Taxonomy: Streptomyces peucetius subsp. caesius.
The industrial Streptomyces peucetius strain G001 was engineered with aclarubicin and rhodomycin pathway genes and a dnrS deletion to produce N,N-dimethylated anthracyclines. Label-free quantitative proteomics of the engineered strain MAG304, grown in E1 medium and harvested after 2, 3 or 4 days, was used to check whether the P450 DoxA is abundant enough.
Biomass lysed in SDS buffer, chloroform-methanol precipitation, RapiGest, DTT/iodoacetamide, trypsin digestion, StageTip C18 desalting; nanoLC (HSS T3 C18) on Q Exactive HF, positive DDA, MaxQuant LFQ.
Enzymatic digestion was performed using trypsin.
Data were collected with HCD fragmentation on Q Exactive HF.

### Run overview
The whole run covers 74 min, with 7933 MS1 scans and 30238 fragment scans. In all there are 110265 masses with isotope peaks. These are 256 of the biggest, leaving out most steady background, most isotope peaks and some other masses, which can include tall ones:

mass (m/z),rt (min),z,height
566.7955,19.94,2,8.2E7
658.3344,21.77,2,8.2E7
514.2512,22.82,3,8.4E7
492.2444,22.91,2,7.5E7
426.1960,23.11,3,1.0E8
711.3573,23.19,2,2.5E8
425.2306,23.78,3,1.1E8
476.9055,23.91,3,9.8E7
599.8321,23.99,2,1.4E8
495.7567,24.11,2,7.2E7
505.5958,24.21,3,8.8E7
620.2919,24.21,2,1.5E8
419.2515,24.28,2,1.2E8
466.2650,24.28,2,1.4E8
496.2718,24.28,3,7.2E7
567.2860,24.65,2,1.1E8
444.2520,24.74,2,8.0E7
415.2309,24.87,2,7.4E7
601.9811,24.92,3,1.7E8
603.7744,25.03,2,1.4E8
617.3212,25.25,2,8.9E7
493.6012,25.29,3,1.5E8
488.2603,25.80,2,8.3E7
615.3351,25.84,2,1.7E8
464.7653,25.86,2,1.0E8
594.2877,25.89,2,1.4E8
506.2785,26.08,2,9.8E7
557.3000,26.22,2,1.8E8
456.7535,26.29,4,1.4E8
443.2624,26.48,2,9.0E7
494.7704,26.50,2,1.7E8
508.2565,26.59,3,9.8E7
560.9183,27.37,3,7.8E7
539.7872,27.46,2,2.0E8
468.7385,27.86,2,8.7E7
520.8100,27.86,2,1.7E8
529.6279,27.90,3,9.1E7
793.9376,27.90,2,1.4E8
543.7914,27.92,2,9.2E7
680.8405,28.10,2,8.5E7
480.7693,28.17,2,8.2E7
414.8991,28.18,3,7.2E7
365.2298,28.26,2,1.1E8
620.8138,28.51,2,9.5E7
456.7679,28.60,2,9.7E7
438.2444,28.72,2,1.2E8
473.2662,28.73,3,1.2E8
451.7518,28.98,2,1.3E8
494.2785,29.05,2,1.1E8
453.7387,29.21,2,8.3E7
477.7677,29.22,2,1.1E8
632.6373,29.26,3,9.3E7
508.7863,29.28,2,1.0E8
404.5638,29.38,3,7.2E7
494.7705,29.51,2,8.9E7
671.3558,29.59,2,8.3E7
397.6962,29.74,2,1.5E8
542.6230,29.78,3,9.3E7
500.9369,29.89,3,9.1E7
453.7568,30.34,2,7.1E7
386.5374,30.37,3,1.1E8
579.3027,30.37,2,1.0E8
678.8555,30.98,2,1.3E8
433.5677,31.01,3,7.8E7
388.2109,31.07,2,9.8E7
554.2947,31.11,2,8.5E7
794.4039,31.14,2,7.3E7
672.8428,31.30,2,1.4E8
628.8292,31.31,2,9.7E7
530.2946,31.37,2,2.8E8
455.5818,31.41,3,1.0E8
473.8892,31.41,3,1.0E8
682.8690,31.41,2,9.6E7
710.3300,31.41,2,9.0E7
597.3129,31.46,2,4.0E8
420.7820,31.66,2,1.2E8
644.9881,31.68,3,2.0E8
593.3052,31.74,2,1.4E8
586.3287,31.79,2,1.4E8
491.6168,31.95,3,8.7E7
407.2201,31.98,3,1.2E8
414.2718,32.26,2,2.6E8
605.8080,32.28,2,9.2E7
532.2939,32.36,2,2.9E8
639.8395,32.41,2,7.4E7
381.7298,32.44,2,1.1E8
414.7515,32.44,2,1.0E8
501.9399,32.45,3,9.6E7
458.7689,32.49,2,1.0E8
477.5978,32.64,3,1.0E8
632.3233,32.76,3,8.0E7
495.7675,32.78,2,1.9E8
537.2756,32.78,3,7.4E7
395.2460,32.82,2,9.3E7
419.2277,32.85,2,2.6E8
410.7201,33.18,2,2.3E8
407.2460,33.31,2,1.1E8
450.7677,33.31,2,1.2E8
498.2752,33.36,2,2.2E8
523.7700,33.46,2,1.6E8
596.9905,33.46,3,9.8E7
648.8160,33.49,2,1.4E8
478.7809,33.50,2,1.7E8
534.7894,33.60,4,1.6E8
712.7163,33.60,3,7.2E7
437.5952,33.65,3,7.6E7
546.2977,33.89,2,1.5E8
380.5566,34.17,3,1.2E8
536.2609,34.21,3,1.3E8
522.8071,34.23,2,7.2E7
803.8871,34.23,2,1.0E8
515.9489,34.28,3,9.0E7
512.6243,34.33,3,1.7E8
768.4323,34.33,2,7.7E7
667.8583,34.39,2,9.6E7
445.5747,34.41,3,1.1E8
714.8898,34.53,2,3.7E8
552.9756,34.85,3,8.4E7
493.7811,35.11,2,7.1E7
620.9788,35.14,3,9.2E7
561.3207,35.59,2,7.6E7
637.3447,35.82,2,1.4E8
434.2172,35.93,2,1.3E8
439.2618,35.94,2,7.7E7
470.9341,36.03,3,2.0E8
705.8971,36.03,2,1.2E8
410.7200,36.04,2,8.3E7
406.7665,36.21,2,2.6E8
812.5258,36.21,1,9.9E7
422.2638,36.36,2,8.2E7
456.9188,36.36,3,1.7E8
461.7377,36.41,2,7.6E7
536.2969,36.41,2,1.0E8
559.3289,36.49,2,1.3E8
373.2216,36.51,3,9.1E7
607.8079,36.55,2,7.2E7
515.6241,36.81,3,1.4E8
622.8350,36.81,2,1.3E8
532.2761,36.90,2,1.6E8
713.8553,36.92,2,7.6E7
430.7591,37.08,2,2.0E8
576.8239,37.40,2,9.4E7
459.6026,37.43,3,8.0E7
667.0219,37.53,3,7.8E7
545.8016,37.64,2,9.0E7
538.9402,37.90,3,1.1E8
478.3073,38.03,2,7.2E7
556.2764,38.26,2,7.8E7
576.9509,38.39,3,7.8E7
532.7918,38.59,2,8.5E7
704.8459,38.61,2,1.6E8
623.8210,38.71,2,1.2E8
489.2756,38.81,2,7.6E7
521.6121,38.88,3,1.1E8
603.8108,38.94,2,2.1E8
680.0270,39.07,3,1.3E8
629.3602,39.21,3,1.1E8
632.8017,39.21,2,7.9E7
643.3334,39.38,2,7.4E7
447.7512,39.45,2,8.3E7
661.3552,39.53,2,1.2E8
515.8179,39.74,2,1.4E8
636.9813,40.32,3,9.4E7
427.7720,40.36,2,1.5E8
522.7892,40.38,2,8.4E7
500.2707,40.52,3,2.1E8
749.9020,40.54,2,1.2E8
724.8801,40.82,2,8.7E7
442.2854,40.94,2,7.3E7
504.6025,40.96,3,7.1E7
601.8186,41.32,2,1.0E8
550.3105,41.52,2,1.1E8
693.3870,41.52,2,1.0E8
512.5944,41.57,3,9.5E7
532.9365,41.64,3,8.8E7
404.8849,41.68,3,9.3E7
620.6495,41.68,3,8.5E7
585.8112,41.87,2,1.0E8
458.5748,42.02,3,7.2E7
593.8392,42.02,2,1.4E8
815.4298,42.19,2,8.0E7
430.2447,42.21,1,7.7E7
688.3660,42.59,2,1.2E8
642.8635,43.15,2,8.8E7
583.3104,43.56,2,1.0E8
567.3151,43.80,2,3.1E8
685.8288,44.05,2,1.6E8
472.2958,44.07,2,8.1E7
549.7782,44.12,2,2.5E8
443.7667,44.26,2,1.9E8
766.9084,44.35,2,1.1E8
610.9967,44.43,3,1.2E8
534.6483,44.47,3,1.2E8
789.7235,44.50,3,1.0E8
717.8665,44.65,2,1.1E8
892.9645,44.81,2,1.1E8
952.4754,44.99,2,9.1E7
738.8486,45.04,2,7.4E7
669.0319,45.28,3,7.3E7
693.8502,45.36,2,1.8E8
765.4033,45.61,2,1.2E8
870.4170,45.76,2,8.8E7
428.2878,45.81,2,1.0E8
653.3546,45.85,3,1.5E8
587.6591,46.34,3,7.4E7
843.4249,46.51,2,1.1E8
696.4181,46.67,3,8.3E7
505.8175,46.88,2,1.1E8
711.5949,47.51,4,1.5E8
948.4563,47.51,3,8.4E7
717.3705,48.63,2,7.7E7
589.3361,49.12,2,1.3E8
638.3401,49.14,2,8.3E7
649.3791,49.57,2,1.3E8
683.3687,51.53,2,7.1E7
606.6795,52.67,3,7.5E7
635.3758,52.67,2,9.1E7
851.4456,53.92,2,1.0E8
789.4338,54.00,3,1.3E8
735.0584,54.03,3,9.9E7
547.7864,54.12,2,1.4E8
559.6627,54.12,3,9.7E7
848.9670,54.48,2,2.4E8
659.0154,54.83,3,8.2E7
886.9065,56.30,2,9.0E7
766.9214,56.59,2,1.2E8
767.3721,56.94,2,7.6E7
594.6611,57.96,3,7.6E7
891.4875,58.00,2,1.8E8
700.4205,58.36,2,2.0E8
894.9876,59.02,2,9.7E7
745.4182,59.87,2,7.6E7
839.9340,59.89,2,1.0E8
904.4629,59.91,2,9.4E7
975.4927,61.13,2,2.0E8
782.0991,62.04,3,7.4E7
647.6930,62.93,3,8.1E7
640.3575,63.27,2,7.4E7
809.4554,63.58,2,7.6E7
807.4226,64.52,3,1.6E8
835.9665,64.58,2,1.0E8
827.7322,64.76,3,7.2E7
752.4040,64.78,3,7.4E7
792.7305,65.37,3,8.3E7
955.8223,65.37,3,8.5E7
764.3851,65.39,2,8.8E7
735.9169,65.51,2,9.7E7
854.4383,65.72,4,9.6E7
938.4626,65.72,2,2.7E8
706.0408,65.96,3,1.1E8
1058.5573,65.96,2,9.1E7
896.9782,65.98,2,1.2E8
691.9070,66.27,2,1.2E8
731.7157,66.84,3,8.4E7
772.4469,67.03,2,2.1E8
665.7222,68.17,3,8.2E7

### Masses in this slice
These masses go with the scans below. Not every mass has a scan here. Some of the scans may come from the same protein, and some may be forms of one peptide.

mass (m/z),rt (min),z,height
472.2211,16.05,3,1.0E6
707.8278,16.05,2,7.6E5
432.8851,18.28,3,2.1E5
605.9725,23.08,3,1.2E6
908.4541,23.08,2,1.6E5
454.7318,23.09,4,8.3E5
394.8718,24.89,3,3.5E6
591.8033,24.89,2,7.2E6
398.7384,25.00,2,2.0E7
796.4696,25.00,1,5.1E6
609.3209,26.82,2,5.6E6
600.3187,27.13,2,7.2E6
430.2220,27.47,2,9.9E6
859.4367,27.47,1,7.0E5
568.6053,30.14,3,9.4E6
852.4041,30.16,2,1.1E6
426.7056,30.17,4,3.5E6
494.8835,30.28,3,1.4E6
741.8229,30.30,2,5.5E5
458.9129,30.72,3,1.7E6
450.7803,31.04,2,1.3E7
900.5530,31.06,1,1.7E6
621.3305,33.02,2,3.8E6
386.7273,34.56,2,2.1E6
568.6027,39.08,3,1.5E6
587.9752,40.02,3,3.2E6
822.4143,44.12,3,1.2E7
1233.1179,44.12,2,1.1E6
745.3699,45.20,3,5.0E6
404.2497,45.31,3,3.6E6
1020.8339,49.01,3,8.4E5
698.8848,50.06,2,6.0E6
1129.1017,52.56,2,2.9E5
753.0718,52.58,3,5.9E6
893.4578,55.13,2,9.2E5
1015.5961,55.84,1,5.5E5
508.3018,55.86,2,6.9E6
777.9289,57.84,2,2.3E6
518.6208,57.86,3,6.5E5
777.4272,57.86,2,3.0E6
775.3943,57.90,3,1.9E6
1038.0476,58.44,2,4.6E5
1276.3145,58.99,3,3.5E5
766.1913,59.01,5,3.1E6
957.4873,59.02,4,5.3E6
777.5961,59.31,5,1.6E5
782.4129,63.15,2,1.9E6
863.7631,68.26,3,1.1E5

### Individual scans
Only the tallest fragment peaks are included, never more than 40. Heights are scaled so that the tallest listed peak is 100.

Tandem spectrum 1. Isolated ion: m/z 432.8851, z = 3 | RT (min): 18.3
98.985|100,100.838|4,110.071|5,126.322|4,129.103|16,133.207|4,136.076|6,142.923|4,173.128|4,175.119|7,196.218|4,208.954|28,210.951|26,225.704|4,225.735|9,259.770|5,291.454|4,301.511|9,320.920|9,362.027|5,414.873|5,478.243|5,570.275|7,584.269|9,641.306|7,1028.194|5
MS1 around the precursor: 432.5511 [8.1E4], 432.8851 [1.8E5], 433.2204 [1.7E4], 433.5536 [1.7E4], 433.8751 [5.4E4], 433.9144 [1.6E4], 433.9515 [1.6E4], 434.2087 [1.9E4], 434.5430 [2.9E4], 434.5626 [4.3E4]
Candidates:
  KPGEKDAYTMR at M+1 (85%)
Peak annotations: 584.269 y10 2+, 641.306 y5, 175.119 y1, 570.275 y4, 136.076 immonium Y

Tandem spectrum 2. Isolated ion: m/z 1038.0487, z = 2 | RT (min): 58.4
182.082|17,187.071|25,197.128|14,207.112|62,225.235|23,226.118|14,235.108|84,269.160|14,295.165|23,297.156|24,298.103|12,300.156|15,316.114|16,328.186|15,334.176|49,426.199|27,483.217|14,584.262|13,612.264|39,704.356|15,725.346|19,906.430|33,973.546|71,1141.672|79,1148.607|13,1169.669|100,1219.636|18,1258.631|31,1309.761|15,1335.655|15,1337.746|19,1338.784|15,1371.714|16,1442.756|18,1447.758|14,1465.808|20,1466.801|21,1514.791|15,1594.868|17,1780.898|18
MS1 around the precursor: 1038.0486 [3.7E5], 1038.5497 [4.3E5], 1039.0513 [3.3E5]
Candidates:
  AYVLDAALRPVPAGAEGELY (99%)
Peak annotations: 1169.669 b11, 235.108 b2, 1141.672 a11, 973.546 b9, 207.112 a2, 334.176 b3, 906.430 y9, 1258.631 y12, 426.199 int. PAGAE, 187.071 int. DA, 297.156 int. PAGA, 295.165 y2, 1466.801 b15 13C, 1465.808 b15, 1337.746 b13, 1780.898 b18, 1442.756 y14, 182.082 y1, 1594.868 b16, 1371.714 y13, 316.114 int. EGE, 300.156 int. LDA, 328.186 int. VLD, 704.356 b7, 1309.761 a13, 483.217 int. PAGAEG, 197.128 int. PV, 226.118 int. PAG, 298.103 int. EGE-H2O

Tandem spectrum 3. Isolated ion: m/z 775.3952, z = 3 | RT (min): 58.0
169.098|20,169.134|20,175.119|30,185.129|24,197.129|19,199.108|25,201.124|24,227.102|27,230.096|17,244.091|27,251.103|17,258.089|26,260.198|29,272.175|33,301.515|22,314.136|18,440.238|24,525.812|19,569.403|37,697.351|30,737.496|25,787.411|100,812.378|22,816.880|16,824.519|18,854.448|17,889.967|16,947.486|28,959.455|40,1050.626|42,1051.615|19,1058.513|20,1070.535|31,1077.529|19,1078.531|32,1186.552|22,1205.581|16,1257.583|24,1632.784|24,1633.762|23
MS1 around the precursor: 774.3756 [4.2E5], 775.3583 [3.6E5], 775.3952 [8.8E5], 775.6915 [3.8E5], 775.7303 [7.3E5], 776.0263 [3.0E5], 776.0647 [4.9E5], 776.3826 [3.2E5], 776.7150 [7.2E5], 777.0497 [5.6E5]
Candidates: unassigned

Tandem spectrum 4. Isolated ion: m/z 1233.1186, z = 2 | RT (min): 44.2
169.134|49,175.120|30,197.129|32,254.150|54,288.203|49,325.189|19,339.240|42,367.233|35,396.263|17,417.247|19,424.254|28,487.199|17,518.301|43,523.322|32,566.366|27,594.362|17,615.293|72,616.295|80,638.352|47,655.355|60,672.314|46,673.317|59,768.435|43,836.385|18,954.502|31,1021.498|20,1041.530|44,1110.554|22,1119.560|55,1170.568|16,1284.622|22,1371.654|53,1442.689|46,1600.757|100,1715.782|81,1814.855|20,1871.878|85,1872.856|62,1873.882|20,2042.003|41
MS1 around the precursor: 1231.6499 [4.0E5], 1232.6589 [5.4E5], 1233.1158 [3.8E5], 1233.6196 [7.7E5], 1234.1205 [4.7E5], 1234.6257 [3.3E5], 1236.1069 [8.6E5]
Candidates:
  AGVPVGLGVDGTASNESGELHTELR (99%)
Peak annotations: 1600.757 y15, 1871.878 y18, 1715.782 y16, 655.355 y5, 1119.560 y22 2+, 254.150 int. GVP, 1371.654 y12, 169.134 int. VP-CO, 288.203 y2, 1442.689 y13, 1041.530 y9, 518.301 y4, 768.435 y6, 2042.003 y20, 367.233 int. PVGL, 197.129 int. VP, 523.322 int. PVGLGV, 954.502 y8, 175.120 y1, 424.254 b5, 566.366 a7, 1284.622 y11, 1110.554 y22-H2O 2+, 1021.498 y20 2+, 1814.855 y17, 325.189 b4, 417.247 y3, 594.362 b7, 396.263 a5, 1170.568 y10

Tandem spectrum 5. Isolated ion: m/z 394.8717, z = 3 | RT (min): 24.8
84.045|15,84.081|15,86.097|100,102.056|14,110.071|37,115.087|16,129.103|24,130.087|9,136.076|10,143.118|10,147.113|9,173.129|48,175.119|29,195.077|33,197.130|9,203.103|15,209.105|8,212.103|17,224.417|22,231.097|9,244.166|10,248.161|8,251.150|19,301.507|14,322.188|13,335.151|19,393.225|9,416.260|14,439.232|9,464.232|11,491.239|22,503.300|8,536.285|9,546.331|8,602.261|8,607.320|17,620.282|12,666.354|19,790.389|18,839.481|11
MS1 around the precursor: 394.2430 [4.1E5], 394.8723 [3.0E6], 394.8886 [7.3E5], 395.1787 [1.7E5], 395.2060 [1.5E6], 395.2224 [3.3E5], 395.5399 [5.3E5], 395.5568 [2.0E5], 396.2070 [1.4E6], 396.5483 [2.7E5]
Candidates:
  AALHAVEGVC[+57.0215]R (90%)
Peak annotations: 86.097 immonium L/I, 110.071 immonium H, 175.119 y1, 491.239 y4, 335.151 y2, 790.389 y7, 115.087 a2, 84.045 immonium E-H2O, 102.056 immonium E, 322.188 int. ALH, 620.282 y5, 464.232 y8 2+, 393.225 b4

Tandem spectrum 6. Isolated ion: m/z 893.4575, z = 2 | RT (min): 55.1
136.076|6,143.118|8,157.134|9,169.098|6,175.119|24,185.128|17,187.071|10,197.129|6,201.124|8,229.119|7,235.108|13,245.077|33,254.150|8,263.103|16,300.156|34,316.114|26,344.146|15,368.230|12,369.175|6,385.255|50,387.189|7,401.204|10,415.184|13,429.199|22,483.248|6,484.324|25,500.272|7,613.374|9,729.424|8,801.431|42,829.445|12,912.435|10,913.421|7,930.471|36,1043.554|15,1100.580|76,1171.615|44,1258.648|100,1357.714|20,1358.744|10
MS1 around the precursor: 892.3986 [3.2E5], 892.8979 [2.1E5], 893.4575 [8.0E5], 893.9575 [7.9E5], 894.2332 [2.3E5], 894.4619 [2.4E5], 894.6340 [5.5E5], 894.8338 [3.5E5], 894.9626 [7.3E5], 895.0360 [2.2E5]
Candidates:
  LADEVSAGLEGMEVPLR (99%)
Peak annotations: 1258.648 y12, 1100.580 y10, 385.255 y3, 1171.615 y11, 801.431 y7, 930.471 y8, 300.156 b3, 245.077 int. DE, 316.114 int. ADE, 484.324 y4, 175.119 y1, 429.199 b4, 1357.714 y13, 185.128 b2, 1043.554 y9, 344.146 int. DEV, 415.184 int. ADEV, 368.230 y3-NH3, 187.071 int. AD, 401.204 a4, 157.134 a2, 201.124 int. EV-CO, 229.119 int. EV, 387.189 int. EVSA, 197.129 int. VP

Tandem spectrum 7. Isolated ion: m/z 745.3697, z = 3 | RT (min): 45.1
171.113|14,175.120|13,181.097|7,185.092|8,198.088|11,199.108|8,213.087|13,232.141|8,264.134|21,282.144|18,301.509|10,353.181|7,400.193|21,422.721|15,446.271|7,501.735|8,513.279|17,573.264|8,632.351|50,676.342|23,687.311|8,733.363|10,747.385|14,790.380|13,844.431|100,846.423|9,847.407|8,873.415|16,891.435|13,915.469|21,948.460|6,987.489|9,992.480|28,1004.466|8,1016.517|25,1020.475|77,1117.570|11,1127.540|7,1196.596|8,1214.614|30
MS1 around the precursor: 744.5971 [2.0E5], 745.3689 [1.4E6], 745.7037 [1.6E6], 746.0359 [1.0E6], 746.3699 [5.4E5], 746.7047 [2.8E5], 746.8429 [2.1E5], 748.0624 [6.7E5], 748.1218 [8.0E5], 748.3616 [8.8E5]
Candidates:
  RAGDLYGGTEPTTAPDWSLAR (99%)
Peak annotations: 844.431 y7, 1020.475 b10, 632.351 y5, 1214.614 y11, 992.480 a10, 1016.517 y9, 676.342 b6, 915.469 y8, 400.193 b4, 513.279 b5, 873.415 b9-H2O, 422.721 y7 2+, 747.385 y6, 171.113 int. PT-CO, 790.380 b8, 213.087 int. PD, 175.120 y1, 891.435 b9, 1117.570 y10, 733.363 b7, 501.735 b10-H2O 2+, 199.108 int. PT, 687.311 b14-NH3 2+, 1196.596 y11-H2O, 185.092 int. PD-CO, 181.097 int. PT-H2O, 446.271 y4

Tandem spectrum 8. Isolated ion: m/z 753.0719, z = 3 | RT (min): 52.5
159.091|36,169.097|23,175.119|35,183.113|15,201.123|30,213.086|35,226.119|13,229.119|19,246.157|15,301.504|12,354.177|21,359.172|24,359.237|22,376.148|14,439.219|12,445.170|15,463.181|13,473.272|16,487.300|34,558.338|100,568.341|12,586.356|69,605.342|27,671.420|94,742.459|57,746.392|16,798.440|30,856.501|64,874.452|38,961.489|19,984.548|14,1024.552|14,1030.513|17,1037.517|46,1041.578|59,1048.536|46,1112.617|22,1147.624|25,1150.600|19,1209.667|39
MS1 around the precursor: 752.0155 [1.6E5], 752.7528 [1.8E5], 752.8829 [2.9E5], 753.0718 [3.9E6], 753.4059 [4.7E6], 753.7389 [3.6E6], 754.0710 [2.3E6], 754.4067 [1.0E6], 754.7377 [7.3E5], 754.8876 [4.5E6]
Candidates:
  KSSGLLPDYSPAGQNALAQLAR (99%)
Peak annotations: 558.338 y5, 671.420 y6, 586.356 b6, 856.501 y8, 1041.578 y10, 742.459 y7, 1048.536 b10, 1209.667 y12, 213.086 int. PD, 175.119 y1, 487.300 y4, 798.440 b8, 605.342 y12 2+, 169.097 int. PA, 359.237 y3, 1112.617 y11, 354.177 int. PAGQ, 961.489 b9, 1030.513 b10-H2O, 473.272 b5, 246.157 y2, 376.148 int. PDY, 1024.552 y10-NH3, 984.548 y9, 463.181 int. PDYS, 226.119 int. PAG, 568.341 b6-H2O

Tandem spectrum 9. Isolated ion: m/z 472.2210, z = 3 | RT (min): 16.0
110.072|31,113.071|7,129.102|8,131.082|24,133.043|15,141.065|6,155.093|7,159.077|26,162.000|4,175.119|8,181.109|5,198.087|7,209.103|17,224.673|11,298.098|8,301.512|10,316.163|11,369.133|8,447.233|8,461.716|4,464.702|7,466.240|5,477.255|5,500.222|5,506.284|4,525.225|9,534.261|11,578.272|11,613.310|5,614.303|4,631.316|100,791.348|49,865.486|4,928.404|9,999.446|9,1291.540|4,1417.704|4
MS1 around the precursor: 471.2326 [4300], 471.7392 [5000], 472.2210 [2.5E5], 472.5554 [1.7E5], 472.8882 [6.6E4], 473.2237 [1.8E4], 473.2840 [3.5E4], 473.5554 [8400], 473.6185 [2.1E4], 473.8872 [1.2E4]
Candidates:
  TGTGVAHC[+57.0215]PSSNAR (99%)
Peak annotations: 631.316 y6, 791.348 y7, 110.072 immonium H, 159.077 b2, 131.082 a2, 209.103 int. AH, 133.043 immonium C(cam), 316.163 y6 2+, 578.272 y11 2+, 534.261 y5, 928.404 y8, 999.446 y9, 369.133 int. AHC[+57.0215], 447.233 y4, 175.119 y1, 298.098 int. HC[+57.0215], 464.702 y8 2+, 141.065 b2-H2O, 181.109 int. AH-CO, 613.310 y6-H2O, 500.222 y9 2+

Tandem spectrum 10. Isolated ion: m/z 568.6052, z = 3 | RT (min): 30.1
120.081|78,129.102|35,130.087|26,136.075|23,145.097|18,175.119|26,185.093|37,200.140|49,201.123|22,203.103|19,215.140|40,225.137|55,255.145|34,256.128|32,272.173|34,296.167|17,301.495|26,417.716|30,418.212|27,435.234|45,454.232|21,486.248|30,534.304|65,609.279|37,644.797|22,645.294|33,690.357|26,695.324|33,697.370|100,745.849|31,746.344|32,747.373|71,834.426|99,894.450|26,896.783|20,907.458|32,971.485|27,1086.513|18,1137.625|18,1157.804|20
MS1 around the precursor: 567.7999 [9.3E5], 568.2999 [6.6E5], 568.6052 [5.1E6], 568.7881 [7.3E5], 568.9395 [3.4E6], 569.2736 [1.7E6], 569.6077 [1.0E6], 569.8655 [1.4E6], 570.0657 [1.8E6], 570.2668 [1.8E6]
Candidates:
  GGVTTAMDHHYVYPR (99%)
Peak annotations: 697.370 y5, 834.426 y6, 534.304 y4, 435.234 y3, 185.093 int. TT-H2O, 609.279 y9 2+, 272.173 y2, 255.145 y2-NH3, 695.324 y11 2+, 645.294 y10 2+ 13C, 746.344 y12 2+ 13C, 745.849 y12 2+, 417.716 y6 2+, 486.248 y7 2+, 971.485 y7, 418.212 y3-NH3, 175.119 y1, 136.075 immonium Y, 201.123 int. VT, 644.797 y10 2+, 203.103 int. TT, 1086.513 y8

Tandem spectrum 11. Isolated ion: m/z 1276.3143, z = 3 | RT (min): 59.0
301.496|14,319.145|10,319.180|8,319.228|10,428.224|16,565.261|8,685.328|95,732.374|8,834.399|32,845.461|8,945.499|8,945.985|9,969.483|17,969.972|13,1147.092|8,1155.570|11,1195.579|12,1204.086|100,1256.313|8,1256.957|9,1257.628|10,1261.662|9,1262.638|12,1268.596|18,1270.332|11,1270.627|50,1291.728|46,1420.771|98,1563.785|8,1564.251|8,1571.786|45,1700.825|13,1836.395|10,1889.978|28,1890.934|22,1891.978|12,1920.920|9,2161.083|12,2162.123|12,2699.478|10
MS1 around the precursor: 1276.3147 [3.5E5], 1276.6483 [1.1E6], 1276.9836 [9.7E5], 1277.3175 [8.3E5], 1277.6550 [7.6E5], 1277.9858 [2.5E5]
Candidates:
  RAAEAADC[+57.0215]AGRPLAAANSALPWADEPHLVLWQAATR (90%)
Peak annotations: 1204.086 b24 2+, 1420.771 y12, 685.328 b7, 1270.627 precursor-NH3 3+, 1291.728 y11, 1571.786 y29 2+, 1889.978 y16, 1268.596 b25 2+, 969.483 b20 2+, 428.224 b4, 2161.083 y19, 1195.579 b24-NH3 2+, 1270.332 precursor-H2O 3+, 1920.920 b20-NH3, 845.461 y7, 732.374 y6, 565.261 b11 2+, 945.499 y16 2+

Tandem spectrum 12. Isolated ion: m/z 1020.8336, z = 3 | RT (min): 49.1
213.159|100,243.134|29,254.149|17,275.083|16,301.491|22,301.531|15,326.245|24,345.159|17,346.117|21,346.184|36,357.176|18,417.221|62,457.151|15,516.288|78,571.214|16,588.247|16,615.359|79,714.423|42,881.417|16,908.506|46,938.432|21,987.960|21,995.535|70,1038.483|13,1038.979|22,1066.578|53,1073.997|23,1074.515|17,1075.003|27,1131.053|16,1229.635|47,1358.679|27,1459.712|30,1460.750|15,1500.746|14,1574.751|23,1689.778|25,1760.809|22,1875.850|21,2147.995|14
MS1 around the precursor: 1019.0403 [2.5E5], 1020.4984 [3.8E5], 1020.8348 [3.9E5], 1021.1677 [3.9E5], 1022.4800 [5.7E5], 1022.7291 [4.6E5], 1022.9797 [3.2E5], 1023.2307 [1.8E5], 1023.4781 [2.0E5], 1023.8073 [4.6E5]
Candidates:
  IVIENC[+57.0215]AIATVDADDTEYASGHVVVAGNR at M+1 (98%)
Peak annotations: 213.159 b2, 615.359 y6, 516.288 y5, 995.535 y10, 417.221 y4, 1066.578 y11, 1229.635 y12, 908.506 y9, 714.423 y7, 346.184 y3, 1459.712 y14, 243.134 int. IE, 1358.679 y13, 1689.778 y16, 326.245 b3, 1073.997 y21 2+, 1574.751 y15, 1038.979 y20 2+ 13C, 1760.809 y17, 938.432 y18 2+, 987.960 y19 2+, 346.117 int. NC[+57.0215]A, 1875.850 y18, 357.176 int. IEN, 345.159 int. C[+57.0215]AI, 275.083 int. NC[+57.0215], 1038.483 y20 2+

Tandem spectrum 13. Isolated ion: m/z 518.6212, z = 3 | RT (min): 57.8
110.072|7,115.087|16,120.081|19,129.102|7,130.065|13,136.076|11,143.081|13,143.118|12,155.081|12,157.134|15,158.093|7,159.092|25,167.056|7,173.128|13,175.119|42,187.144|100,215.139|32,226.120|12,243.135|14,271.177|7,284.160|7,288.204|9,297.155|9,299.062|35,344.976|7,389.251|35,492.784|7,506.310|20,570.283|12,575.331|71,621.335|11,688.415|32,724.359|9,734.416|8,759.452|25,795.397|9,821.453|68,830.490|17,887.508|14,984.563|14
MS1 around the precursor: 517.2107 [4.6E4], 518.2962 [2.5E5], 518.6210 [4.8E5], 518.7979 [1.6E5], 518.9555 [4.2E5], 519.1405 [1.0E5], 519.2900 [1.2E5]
Candidates:
  AALEANPGAALWTLR (99%)
Peak annotations: 575.331 y4, 175.119 y1, 389.251 y3, 688.415 y5, 759.452 y6, 159.092 immonium W, 830.490 y7, 115.087 a2, 984.563 y9, 887.508 y8, 243.135 int. LE, 143.081 b2, 226.120 int. PGA, 570.283 b6, 155.081 int. PG, 795.397 b9, 297.155 int. PGAA, 288.204 y2, 724.359 b8, 158.093 y1-NH3, 492.784 y9 2+, 271.177 y2-NH3
Likely interfering peptide: TLSLDAFIR, charge 2, m/z 518.30; its peaks: 215.139 b2, 506.310 y4, 621.335 y5, 734.416 y6, 821.453 y7

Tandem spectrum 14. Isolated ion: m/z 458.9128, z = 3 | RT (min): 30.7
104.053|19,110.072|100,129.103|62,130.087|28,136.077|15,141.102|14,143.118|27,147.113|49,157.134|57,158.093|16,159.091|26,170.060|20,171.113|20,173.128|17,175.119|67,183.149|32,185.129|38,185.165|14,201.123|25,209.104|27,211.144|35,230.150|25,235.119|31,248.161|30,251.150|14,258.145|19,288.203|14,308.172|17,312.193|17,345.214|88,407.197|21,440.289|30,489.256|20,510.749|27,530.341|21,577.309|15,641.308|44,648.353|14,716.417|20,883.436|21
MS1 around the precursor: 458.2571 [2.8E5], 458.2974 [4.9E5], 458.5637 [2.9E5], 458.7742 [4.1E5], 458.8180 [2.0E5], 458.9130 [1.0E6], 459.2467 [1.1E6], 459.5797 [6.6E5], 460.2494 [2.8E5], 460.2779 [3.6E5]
Candidates:
  LAVAHLEPHMEK (99%)
Peak annotations: 110.072 immonium H, 129.103 y1-H2O, 157.134 a2, 147.113 y1, 641.308 y5, 185.129 b2, 130.087 y1-NH3, 510.749 y8 2+, 883.436 y7, 407.197 y3, 104.053 immonium M, 258.145 y2-H2O, 308.172 int. VAH

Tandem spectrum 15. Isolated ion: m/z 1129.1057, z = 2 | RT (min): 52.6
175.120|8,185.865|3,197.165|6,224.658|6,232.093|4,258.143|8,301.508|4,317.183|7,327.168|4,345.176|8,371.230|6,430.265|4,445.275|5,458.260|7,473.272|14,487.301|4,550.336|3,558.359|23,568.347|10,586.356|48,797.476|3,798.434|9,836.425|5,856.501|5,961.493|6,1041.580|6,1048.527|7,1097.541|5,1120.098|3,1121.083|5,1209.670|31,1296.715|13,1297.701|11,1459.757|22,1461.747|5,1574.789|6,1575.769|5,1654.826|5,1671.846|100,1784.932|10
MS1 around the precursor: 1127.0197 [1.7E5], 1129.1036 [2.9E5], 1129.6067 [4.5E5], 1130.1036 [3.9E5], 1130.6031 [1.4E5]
Same neutral mass as scan 8, at another charge and at about the same time. Shared peaks include scan 8's b8, b9, b10, y1, y4, y8, y10 and y12.
Candidates:
  KSSGLLPDYSPAGQNALAQLAR (90%)
Peak annotations: 1671.846 y16, 586.356 b6, 1209.670 y12, 558.359 a6, 1459.757 y14, 473.272 b5, 1296.715 y13, 568.347 b6-H2O, 1784.932 y17, 798.434 b8, 345.176 int. SSGL, 258.143 int. SGL, 175.120 y1, 1048.527 b10, 1574.789 y15, 961.493 b9, 1041.580 y10, 371.230 int. SGLL, 836.425 y16 2+, 1654.826 y16-NH3, 445.275 a5, 856.501 y8, 232.093 int. SSG, 487.301 y4, 1120.098 precursor-H2O 2+

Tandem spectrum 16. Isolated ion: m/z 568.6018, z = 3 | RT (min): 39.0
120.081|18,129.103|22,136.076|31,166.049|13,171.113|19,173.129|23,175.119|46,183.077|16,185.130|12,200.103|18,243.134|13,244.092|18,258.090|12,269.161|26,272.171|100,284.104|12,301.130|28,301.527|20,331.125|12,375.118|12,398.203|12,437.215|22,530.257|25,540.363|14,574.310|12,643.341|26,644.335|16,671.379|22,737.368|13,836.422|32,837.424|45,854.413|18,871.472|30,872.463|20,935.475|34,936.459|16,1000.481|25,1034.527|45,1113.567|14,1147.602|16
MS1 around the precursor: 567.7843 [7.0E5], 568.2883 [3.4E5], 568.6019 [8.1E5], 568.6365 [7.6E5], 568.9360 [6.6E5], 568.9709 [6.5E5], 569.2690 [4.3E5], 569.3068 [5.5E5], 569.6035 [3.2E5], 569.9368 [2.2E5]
Candidates:
  TPC[+57.0215]TMLYGHIEEPR (99%)
Peak annotations: 272.171 y2, 175.119 y1, 837.424 y7, 136.076 immonium Y, 643.341 y5, 530.257 y4, 1000.481 y8, 437.215 int. GHIE, 171.113 a2, 1113.567 y9

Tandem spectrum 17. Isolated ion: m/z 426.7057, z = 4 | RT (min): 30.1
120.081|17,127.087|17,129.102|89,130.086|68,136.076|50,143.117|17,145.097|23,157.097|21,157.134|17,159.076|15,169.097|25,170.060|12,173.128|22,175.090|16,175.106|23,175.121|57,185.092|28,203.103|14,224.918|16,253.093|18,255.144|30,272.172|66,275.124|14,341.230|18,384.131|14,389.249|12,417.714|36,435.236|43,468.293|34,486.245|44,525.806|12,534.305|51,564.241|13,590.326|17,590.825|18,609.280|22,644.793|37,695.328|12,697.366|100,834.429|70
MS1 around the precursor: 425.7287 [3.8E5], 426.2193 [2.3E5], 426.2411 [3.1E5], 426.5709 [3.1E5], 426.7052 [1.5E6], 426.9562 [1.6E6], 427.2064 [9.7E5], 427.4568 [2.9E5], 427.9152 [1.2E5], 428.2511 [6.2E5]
The same neutral mass as scan 10, at another charge and at about the same time. The peaks in common include scan 10's y4, y5, y6, y6 2+, y7 2+, y9 2+, y10 2+ and y11 2+.
Candidates:
  GGVTTAMDHHYVYPR (99%)
Peak annotations: 697.366 y5, 129.102 int. GV-CO, 834.429 y6, 272.172 y2, 175.121 y1, 534.305 y4, 136.076 immonium Y, 486.245 y7 2+, 435.236 y3, 644.793 y10 2+, 417.714 y6 2+, 255.144 y2-NH3, 185.092 int. TT-H2O, 609.280 y9 2+, 157.097 int. GV, 253.093 int. DH, 275.124 int. HH, 203.103 int. TT, 695.328 y11 2+

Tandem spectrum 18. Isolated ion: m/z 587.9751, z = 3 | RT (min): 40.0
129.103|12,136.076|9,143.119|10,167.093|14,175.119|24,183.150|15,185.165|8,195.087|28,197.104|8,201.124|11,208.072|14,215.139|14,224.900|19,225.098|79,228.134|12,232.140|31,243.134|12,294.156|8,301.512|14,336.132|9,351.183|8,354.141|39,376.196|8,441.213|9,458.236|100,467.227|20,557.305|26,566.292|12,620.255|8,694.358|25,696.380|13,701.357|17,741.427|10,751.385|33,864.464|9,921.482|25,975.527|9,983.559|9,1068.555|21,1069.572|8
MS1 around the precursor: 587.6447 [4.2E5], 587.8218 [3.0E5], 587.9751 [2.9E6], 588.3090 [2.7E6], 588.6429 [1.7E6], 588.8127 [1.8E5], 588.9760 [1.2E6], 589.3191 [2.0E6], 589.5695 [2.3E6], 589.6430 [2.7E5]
Candidates:
  SHELVQFGIGHVPEGR (99%)
Peak annotations: 458.236 y4, 225.098 b2, 354.141 b3, 751.385 y7, 232.140 y2, 195.087 int. GH, 557.305 y5, 694.358 b6, 921.482 y9, 175.119 y1, 1068.555 b10, 467.227 b4, 215.139 int. EL-CO, 167.093 int. GH-CO, 696.380 y13-NH3 2+, 228.134 int. VQ, 243.134 int. EL, 566.292 b5, 441.213 y4-NH3, 864.464 y8, 336.132 b3-H2O, 376.196 y7 2+, 197.104 a2, 294.156 int. GHV

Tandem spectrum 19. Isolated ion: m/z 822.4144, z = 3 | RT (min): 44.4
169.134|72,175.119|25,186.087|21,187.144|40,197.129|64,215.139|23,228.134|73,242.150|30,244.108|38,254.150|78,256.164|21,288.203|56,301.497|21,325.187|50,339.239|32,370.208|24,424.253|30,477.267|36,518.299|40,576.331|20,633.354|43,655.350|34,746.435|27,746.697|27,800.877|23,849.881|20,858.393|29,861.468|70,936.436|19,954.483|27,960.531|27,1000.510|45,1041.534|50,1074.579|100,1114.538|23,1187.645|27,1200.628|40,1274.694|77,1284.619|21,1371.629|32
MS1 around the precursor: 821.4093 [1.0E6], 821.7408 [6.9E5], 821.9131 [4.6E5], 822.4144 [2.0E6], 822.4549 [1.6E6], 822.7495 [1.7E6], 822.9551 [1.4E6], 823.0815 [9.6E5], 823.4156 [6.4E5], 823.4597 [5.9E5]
Same neutral mass as scan 4, at another charge and at about the same time. Recurring here: scan 4's y1, y2, y4, y5, y8, y9, y11 and y12.
Candidates:
  AGVPVGLGVDGTASNESGELHTELR (99%)
Peak annotations: 254.150 int. GVP, 228.134 b3, 288.203 y2, 325.187 b4, 1041.534 y9, 518.299 y4, 655.350 y5, 1371.629 y12, 424.253 b5, 858.393 y16 2+, 954.483 y8, 175.119 y1, 800.877 y15 2+, 1284.619 y11, 849.881 y16-NH3 2+, 936.436 y18 2+

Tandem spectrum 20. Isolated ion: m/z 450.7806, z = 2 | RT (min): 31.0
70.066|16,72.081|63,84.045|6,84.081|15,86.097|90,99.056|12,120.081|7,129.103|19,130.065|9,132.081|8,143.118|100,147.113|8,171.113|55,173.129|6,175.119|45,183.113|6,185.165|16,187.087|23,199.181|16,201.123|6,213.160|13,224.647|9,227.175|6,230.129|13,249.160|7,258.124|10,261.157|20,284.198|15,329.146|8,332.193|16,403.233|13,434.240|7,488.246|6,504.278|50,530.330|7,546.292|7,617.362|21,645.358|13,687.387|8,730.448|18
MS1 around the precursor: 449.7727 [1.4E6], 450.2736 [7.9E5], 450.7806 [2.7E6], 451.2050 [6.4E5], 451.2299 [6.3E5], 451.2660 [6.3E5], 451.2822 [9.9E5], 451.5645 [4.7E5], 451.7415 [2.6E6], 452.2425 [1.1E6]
Candidates:
  AVLLTAAGGK (99%)
Peak annotations: 143.118 a2, 86.097 immonium L/I, 72.081 immonium V, 171.113 b2, 504.278 y6, 617.362 y7, 261.157 y3, 129.103 y1-H2O, 730.448 y8, 185.165 int. VL-CO, 332.193 y4, 199.181 int. LL-CO, 84.081 immonium K-NH3, 284.198 b3, 403.233 y5, 213.160 int. VL, 147.113 y1, 227.175 int. LL

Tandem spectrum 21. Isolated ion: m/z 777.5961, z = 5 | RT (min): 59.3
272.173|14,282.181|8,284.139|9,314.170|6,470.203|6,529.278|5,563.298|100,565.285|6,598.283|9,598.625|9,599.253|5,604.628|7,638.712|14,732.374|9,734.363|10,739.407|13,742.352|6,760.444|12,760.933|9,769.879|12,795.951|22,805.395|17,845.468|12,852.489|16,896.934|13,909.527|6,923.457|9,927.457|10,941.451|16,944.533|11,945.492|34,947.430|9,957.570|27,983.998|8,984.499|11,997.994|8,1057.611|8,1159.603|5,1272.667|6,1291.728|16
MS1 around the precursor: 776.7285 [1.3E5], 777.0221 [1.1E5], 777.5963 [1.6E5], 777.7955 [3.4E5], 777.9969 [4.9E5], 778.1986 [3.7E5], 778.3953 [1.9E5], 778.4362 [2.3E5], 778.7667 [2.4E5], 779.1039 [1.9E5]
Candidates:
  [+57.0215]-RAAEAADC[+57.0215]AGRPLAAANSALPWADEPHLVLWQAATR (25%)
  RAAE[+57.0215]AADC[+57.0215]AGRPLAAANSALPWADEPHLVLWQAATR (5%)
The doubt is over which residue is modified.
Peak annotations (top candidate): 945.492 y16 2+, 805.395 b16 2+, 1291.728 y11, 941.451 b19 2+, 896.934 b18-H2O 2+, 769.879 b15 2+, 845.468 y7, 944.533 y8, 734.363 b14 2+, 732.374 y6, 1057.611 y9, 997.994 b20 2+, 282.181 int. PLA, 742.352 b7, 470.203 int. PWAD, 314.170 b6 2+, 529.278 y5-NH3

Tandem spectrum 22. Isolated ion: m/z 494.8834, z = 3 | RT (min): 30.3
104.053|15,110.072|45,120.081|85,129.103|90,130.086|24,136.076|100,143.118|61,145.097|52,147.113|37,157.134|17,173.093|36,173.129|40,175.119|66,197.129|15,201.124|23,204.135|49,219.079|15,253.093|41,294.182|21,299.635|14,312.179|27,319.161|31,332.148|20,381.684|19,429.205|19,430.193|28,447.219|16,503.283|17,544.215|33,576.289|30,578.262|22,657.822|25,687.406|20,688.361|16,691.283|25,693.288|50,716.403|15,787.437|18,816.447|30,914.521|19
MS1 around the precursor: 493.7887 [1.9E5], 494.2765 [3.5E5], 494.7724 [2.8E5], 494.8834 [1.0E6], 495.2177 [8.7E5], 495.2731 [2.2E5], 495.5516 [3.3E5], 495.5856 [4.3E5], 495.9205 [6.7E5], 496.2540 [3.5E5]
Candidates:
  YQHDFVDMQDGK (99%)
Peak annotations: 136.076 immonium Y, 129.103 y1-H2O, 120.081 immonium F, 693.288 y6, 204.135 y2, 110.072 immonium H, 253.093 int. HD, 147.113 y1, 544.215 b4, 319.161 y3, 430.193 y4-NH3, 691.283 b5, 130.086 y1-NH3, 578.262 y5, 429.205 y4-H2O, 447.219 y4, 104.053 immonium M

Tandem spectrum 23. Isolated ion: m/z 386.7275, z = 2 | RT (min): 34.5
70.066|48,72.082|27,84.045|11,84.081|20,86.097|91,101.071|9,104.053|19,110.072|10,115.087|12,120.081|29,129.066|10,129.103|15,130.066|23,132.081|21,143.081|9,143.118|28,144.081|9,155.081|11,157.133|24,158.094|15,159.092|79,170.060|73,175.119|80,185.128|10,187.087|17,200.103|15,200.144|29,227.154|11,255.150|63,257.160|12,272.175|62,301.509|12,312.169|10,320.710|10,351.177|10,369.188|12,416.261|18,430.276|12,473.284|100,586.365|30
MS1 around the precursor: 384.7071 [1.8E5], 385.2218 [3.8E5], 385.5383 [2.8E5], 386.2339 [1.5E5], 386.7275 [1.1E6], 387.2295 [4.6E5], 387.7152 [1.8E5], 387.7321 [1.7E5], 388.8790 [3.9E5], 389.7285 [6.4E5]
Candidates:
  WLGAAVR (98%)
Peak annotations: 473.284 y5, 86.097 immonium L/I, 175.119 y1, 159.092 immonium W, 272.175 a2, 586.365 y6, 72.082 immonium V, 416.261 y4, 200.103 int. GAA, 158.094 y1-NH3, 115.087 int. AA-CO, 257.160 y2-NH3, 129.066 int. GA, 101.071 int. GA-CO, 143.081 int. AA

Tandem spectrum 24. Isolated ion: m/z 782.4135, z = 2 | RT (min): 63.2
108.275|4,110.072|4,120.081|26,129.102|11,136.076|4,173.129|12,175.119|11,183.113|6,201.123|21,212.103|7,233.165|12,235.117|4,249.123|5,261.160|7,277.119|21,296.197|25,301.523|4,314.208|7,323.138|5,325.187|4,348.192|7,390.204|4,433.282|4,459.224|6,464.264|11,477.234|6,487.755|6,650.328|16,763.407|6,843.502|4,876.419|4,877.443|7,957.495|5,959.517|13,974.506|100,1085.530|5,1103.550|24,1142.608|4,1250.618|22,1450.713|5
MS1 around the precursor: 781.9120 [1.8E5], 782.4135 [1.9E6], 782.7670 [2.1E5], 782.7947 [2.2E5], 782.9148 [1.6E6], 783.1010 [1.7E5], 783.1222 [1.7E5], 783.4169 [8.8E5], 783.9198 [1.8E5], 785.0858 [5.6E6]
Candidates:
  ISLFEPNLGEAFAR (99%)
Peak annotations: 974.506 y9, 120.081 immonium F, 296.197 b3-H2O, 1103.550 y10, 1250.618 y11, 201.123 b2, 277.119 int. FE, 650.328 y6, 173.129 a2, 233.165 int. LF-CO, 175.119 y1, 464.264 y4, 877.443 y8, 348.192 int. SLF, 314.208 b3, 261.160 int. LF, 212.103 int. PN, 183.113 b2-H2O, 763.407 y7, 477.234 int. SLFE, 487.755 y9 2+, 1450.713 y13, 1085.530 y10-H2O, 249.123 int. FE-CO, 390.204 int. LFE, 325.187 int. PNL

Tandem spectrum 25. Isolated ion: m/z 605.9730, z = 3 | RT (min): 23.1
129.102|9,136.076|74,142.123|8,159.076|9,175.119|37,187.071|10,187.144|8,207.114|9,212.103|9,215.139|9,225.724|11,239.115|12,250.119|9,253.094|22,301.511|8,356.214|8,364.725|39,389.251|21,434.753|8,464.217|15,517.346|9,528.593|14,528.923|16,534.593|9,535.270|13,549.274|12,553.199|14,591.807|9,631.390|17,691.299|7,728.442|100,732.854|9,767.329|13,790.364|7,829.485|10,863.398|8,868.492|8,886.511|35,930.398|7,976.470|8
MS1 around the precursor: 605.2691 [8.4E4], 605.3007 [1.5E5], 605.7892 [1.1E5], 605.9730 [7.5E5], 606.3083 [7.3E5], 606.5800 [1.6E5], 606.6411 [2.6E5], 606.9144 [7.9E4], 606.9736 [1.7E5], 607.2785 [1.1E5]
Candidates:
  ITHDADNYGTPNKLTR (99%)
Peak annotations: 728.442 y6, 136.076 immonium Y, 364.725 y6 2+, 175.119 y1, 886.511 y8, 253.094 int. HD, 389.251 y3, 631.390 y5, 767.329 b7, 239.115 int. TH, 829.485 y7, 187.071 int. DA, 212.103 int. PN, 732.854 y13 2+, 534.593 y14 3+, 159.076 int. GT, 517.346 y4, 215.139 b2, 434.753 y8-H2O 2+, 356.214 y6-NH3 2+, 868.492 y8-H2O, 187.144 a2, 930.398 b8

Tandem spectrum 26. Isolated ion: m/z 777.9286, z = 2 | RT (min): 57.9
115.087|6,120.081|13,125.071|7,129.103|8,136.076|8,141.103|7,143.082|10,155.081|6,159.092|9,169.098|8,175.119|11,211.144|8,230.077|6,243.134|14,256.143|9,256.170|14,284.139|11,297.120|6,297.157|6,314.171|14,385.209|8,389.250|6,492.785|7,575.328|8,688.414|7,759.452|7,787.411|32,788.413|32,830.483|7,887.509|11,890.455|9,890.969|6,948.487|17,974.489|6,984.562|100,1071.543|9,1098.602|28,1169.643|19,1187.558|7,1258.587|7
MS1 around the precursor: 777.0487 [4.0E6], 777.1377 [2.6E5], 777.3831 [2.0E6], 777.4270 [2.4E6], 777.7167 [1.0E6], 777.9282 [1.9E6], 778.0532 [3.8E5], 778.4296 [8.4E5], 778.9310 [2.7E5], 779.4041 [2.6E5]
Candidates:
  AALEANPGAALWTLR at M+1 (99%)
Peak annotations: 984.562 y9, 1098.602 y10, 1169.643 y11, 243.134 int. LE, 314.171 int. ALE, 887.509 y8, 175.119 y1, 143.082 b2, 159.092 immonium W, 385.209 b4, 575.328 y4, 125.071 b2-H2O, 830.483 y7, 688.414 y5, 759.452 y6, 492.785 y9 2+, 115.087 a2, 297.157 int. PGAA, 155.081 int. PG, 389.250 y3

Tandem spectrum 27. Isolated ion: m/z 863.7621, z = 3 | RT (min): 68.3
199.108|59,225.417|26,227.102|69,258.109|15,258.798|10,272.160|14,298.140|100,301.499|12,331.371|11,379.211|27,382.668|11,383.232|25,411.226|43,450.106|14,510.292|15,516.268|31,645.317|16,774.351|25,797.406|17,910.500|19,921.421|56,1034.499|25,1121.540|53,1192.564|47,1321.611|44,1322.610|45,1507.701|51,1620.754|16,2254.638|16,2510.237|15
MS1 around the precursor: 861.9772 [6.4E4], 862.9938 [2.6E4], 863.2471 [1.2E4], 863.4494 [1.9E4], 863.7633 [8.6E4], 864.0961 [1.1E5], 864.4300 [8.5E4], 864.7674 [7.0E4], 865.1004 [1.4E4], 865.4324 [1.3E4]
Candidates:
  ATPEALVESALWEASLFEEHGFR (99%)
Peak annotations: 298.140 int. PEA, 227.102 int. PE, 199.108 int. TP, 921.421 y7, 1121.540 y9, 1507.701 y12, 1192.564 y10, 1322.610 y11 13C, 1321.611 y11, 411.226 int. PEAL, 516.268 y4, 379.211 y3, 774.351 y6, 1034.499 y8, 645.317 y5, 1620.754 y13, 510.292 int. PEALV, 272.160 int. SAL

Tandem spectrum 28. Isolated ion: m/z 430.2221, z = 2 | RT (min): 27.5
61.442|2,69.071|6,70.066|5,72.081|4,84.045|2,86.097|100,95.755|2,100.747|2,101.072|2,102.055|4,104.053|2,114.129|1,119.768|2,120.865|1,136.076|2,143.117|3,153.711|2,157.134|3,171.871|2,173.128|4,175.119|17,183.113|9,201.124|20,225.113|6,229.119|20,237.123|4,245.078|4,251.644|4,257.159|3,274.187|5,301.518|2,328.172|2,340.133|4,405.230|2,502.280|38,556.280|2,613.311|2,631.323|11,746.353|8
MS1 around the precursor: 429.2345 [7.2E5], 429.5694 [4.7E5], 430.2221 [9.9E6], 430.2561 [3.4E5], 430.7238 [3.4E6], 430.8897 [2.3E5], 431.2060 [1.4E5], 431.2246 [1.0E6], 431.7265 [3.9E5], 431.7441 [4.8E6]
Candidates:
  IDEPMVR (99%)
Peak annotations: 86.097 immonium L/I, 502.280 y4, 229.119 b2, 201.124 a2, 175.119 y1, 631.323 y5, 746.353 y6, 70.066 immonium P, 274.187 y2, 72.081 immonium V, 102.055 immonium E, 245.078 int. DE, 251.644 y4 2+, 257.159 y2-NH3, 328.172 int. PMV, 405.230 y3, 84.045 immonium E-H2O, 613.311 y5-H2O, 104.053 immonium M

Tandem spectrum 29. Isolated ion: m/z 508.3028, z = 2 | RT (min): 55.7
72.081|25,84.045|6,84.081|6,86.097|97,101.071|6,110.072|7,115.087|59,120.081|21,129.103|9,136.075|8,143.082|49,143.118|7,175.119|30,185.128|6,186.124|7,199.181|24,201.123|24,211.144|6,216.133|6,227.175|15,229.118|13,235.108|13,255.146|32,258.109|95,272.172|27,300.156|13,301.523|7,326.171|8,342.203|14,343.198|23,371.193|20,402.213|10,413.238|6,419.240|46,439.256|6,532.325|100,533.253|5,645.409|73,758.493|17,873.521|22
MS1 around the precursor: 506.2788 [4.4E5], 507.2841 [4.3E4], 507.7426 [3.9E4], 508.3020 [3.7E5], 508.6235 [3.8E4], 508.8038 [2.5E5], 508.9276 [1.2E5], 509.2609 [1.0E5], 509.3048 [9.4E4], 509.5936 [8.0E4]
Candidates:
  AADLLLFPR (99%)
Peak annotations: 532.325 y4, 86.097 immonium L/I, 258.109 b3, 645.409 y5, 115.087 a2, 143.082 b2, 419.240 y3, 255.146 y2-NH3, 175.119 y1, 272.172 y2, 199.181 int. LL-CO, 201.123 int. DL-CO, 343.198 a4, 873.521 y7, 120.081 immonium F, 371.193 b4, 758.493 y6, 227.175 int. LL, 342.203 int. DLL, 229.118 int. DL, 300.156 int. ADL, 402.213 y3-NH3, 413.238 int. ADLL

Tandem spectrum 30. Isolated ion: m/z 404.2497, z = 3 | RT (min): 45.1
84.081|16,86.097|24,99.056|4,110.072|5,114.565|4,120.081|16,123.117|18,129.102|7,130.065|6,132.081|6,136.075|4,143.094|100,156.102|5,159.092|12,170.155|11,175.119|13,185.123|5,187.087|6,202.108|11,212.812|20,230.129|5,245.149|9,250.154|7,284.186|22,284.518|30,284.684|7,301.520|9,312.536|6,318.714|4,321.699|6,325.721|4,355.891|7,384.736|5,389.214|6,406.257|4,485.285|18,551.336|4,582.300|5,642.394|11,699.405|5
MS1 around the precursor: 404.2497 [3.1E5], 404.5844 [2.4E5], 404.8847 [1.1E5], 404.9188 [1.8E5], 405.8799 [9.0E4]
Candidates: no confident match

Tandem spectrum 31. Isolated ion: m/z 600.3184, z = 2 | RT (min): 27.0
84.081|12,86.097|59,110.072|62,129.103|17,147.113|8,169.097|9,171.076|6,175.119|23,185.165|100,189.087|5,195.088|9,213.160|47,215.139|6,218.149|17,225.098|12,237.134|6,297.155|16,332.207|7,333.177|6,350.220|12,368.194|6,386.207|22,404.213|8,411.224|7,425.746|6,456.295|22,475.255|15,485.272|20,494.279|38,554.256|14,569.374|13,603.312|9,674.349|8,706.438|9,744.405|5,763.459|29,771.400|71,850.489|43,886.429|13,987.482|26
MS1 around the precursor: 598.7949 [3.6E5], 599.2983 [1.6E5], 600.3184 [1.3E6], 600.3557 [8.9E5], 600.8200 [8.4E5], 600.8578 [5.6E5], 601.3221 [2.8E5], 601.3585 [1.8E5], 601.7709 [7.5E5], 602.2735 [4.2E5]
Candidates:
  VLTDPAQAADAK (99%)
Peak annotations: 185.165 a2, 771.400 y8, 86.097 immonium L/I, 213.160 b2, 987.482 y10, 386.207 y8 2+, 218.149 y2, 129.103 y1-H2O, 297.155 int. PAQ, 475.255 y5, 554.256 int. PAQAAD, 886.429 y9, 84.081 immonium K-NH3, 169.097 int. PA, 603.312 y6, 147.113 y1, 404.213 y4, 674.349 y7, 411.224 b4-H2O, 333.177 y3, 215.139 int. LT, 368.194 int. PAQA
Likely interfering peptide: LVHSGHLPAIR, charge 2, m/z 600.36; its peaks: 175.119 y1, 350.220 b3, 456.295 y4, 569.374 y5, 706.438 y6, 763.459 y7, 850.489 y8

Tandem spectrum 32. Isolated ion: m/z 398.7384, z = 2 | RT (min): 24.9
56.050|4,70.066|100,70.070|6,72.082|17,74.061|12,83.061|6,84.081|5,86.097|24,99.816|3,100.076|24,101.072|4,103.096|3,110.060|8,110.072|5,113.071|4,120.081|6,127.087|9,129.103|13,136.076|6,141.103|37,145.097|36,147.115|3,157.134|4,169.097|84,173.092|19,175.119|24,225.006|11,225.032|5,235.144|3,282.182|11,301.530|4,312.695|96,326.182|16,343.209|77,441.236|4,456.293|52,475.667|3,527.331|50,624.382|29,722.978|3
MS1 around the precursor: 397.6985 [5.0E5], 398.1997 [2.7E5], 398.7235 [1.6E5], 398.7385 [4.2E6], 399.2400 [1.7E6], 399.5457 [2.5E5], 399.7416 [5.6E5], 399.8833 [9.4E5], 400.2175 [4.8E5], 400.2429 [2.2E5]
Candidates:
  ATPALPAR (99%)
Peak annotations: 70.066 immonium P, 312.695 y6 2+, 169.097 int. PA, 343.209 y3, 456.293 y4, 527.331 y5, 141.103 int. PA-CO, 145.097 a2, 624.382 y6, 175.119 y1, 86.097 immonium L/I, 173.092 b2, 326.182 y3-NH3, 74.061 immonium T, 282.182 int. PAL

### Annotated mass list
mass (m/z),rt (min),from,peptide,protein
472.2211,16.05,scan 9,TGTGVAHC[+57.0215]PSSNAR,8-oxoguanine deaminase (A0ABY6IE61)
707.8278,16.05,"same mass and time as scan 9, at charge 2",TGTGVAHC[+57.0215]PSSNAR,8-oxoguanine deaminase (A0ABY6IE61)
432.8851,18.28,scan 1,KPGEKDAYTMR at M+1,mqnE
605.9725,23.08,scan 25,ITHDADNYGTPNKLTR,mqnE
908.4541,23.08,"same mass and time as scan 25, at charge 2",ITHDADNYGTPNKLTR,mqnE
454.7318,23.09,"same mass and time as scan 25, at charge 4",ITHDADNYGTPNKLTR,mqnE
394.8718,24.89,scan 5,AALHAVEGVC[+57.0215]R,-
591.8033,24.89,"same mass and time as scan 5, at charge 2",AALHAVEGVC[+57.0215]R,-
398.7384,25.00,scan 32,ATPALPAR,-
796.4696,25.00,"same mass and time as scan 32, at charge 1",ATPALPAR,-
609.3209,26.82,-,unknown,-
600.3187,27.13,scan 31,VLTDPAQAADAK,-
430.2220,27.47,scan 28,IDEPMVR,-
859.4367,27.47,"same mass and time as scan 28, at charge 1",IDEPMVR,-
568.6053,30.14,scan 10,GGVTTAMDHHYVYPR,8-oxoguanine deaminase (A0ABY6IE61)
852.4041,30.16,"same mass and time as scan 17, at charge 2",GGVTTAMDHHYVYPR,8-oxoguanine deaminase (A0ABY6IE61)
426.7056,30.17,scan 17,GGVTTAMDHHYVYPR,8-oxoguanine deaminase (A0ABY6IE61)
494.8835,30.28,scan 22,YQHDFVDMQDGK,mqnE
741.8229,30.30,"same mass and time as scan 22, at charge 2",YQHDFVDMQDGK,mqnE
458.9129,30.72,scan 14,LAVAHLEPHMEK,-
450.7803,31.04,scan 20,AVLLTAAGGK,Enoyl-CoA hydratase-related protein (A0ABY6IB46)
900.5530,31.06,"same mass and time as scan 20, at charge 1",AVLLTAAGGK,Enoyl-CoA hydratase-related protein (A0ABY6IB46)
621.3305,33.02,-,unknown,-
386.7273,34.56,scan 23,WLGAAVR,-
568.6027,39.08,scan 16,TPC[+57.0215]TMLYGHIEEPR,mqnE
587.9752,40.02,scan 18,SHELVQFGIGHVPEGR,-
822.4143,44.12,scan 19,AGVPVGLGVDGTASNESGELHTELR,8-oxoguanine deaminase (A0ABY6IE61)
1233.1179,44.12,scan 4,AGVPVGLGVDGTASNESGELHTELR,8-oxoguanine deaminase (A0ABY6IE61)
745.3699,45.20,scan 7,RAGDLYGGTEPTTAPDWSLAR,-
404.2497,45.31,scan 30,unknown,-
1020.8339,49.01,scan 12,IVIENC[+57.0215]AIATVDADDTEYASGHVVVAGNR at M+1,8-oxoguanine deaminase (A0ABY6IE61)
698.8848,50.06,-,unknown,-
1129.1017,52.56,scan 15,KSSGLLPDYSPAGQNALAQLAR,-
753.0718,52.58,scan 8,KSSGLLPDYSPAGQNALAQLAR,-
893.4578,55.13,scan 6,LADEVSAGLEGMEVPLR,ispG
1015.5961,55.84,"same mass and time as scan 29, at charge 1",AADLLLFPR,Enoyl-CoA hydratase-related protein (A0ABY6IB46)
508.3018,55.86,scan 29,AADLLLFPR,Enoyl-CoA hydratase-related protein (A0ABY6IB46)
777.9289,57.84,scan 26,AALEANPGAALWTLR at M+1,-
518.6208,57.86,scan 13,AALEANPGAALWTLR,-
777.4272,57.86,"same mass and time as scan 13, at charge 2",AALEANPGAALWTLR,-
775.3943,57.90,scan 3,unknown,-
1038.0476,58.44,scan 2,AYVLDAALRPVPAGAEGELY,-
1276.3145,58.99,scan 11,RAAEAADC[+57.0215]AGRPLAAANSALPWADEPHLVLWQAATR,-
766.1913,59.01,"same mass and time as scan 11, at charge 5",RAAEAADC[+57.0215]AGRPLAAANSALPWADEPHLVLWQAATR,-
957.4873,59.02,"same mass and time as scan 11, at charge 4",RAAEAADC[+57.0215]AGRPLAAANSALPWADEPHLVLWQAATR,-
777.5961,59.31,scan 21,[+57.0215]-RAAEAADC[+57.0215]AGRPLAAANSALPWADEPHLVLWQAATR (only a guess),-
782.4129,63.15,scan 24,ISLFEPNLGEAFAR,-
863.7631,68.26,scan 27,ATPEALVESALWEASLFEEHGFR,ispG

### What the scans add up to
- Scans 1, 16, 22 and 25: 4 peptides of Aminodeoxyfutalosine synthase (mqnE, A0ABY6I9M1). These scans cover residues 78-88, 212-225, 252-263 and 329-344 of its 387 residues.
- Scans 4, 9, 10, 12, 17 and 19: 4 peptides of 8-oxoguanine deaminase (OGH68_30125, A0ABY6IE61). These scans cover residues 14-42, 127-141, 295-308 and 322-346 of its 466 residues.
- Scans 6 and 27: 2 peptides of 4-hydroxy-3-methylbut-2-en-1-yl diphosphate synthase (flavodoxin) (ispG, A0ABY6IEX4). These scans cover residues 162-184 and 293-309 of its 389 residues.
- Scans 20 and 29: 2 peptides of Enoyl-CoA hydratase-related protein (OGH68_24020, A0ABY6IB46). These scans cover residues 50-59 and 165-173 of its 267 residues.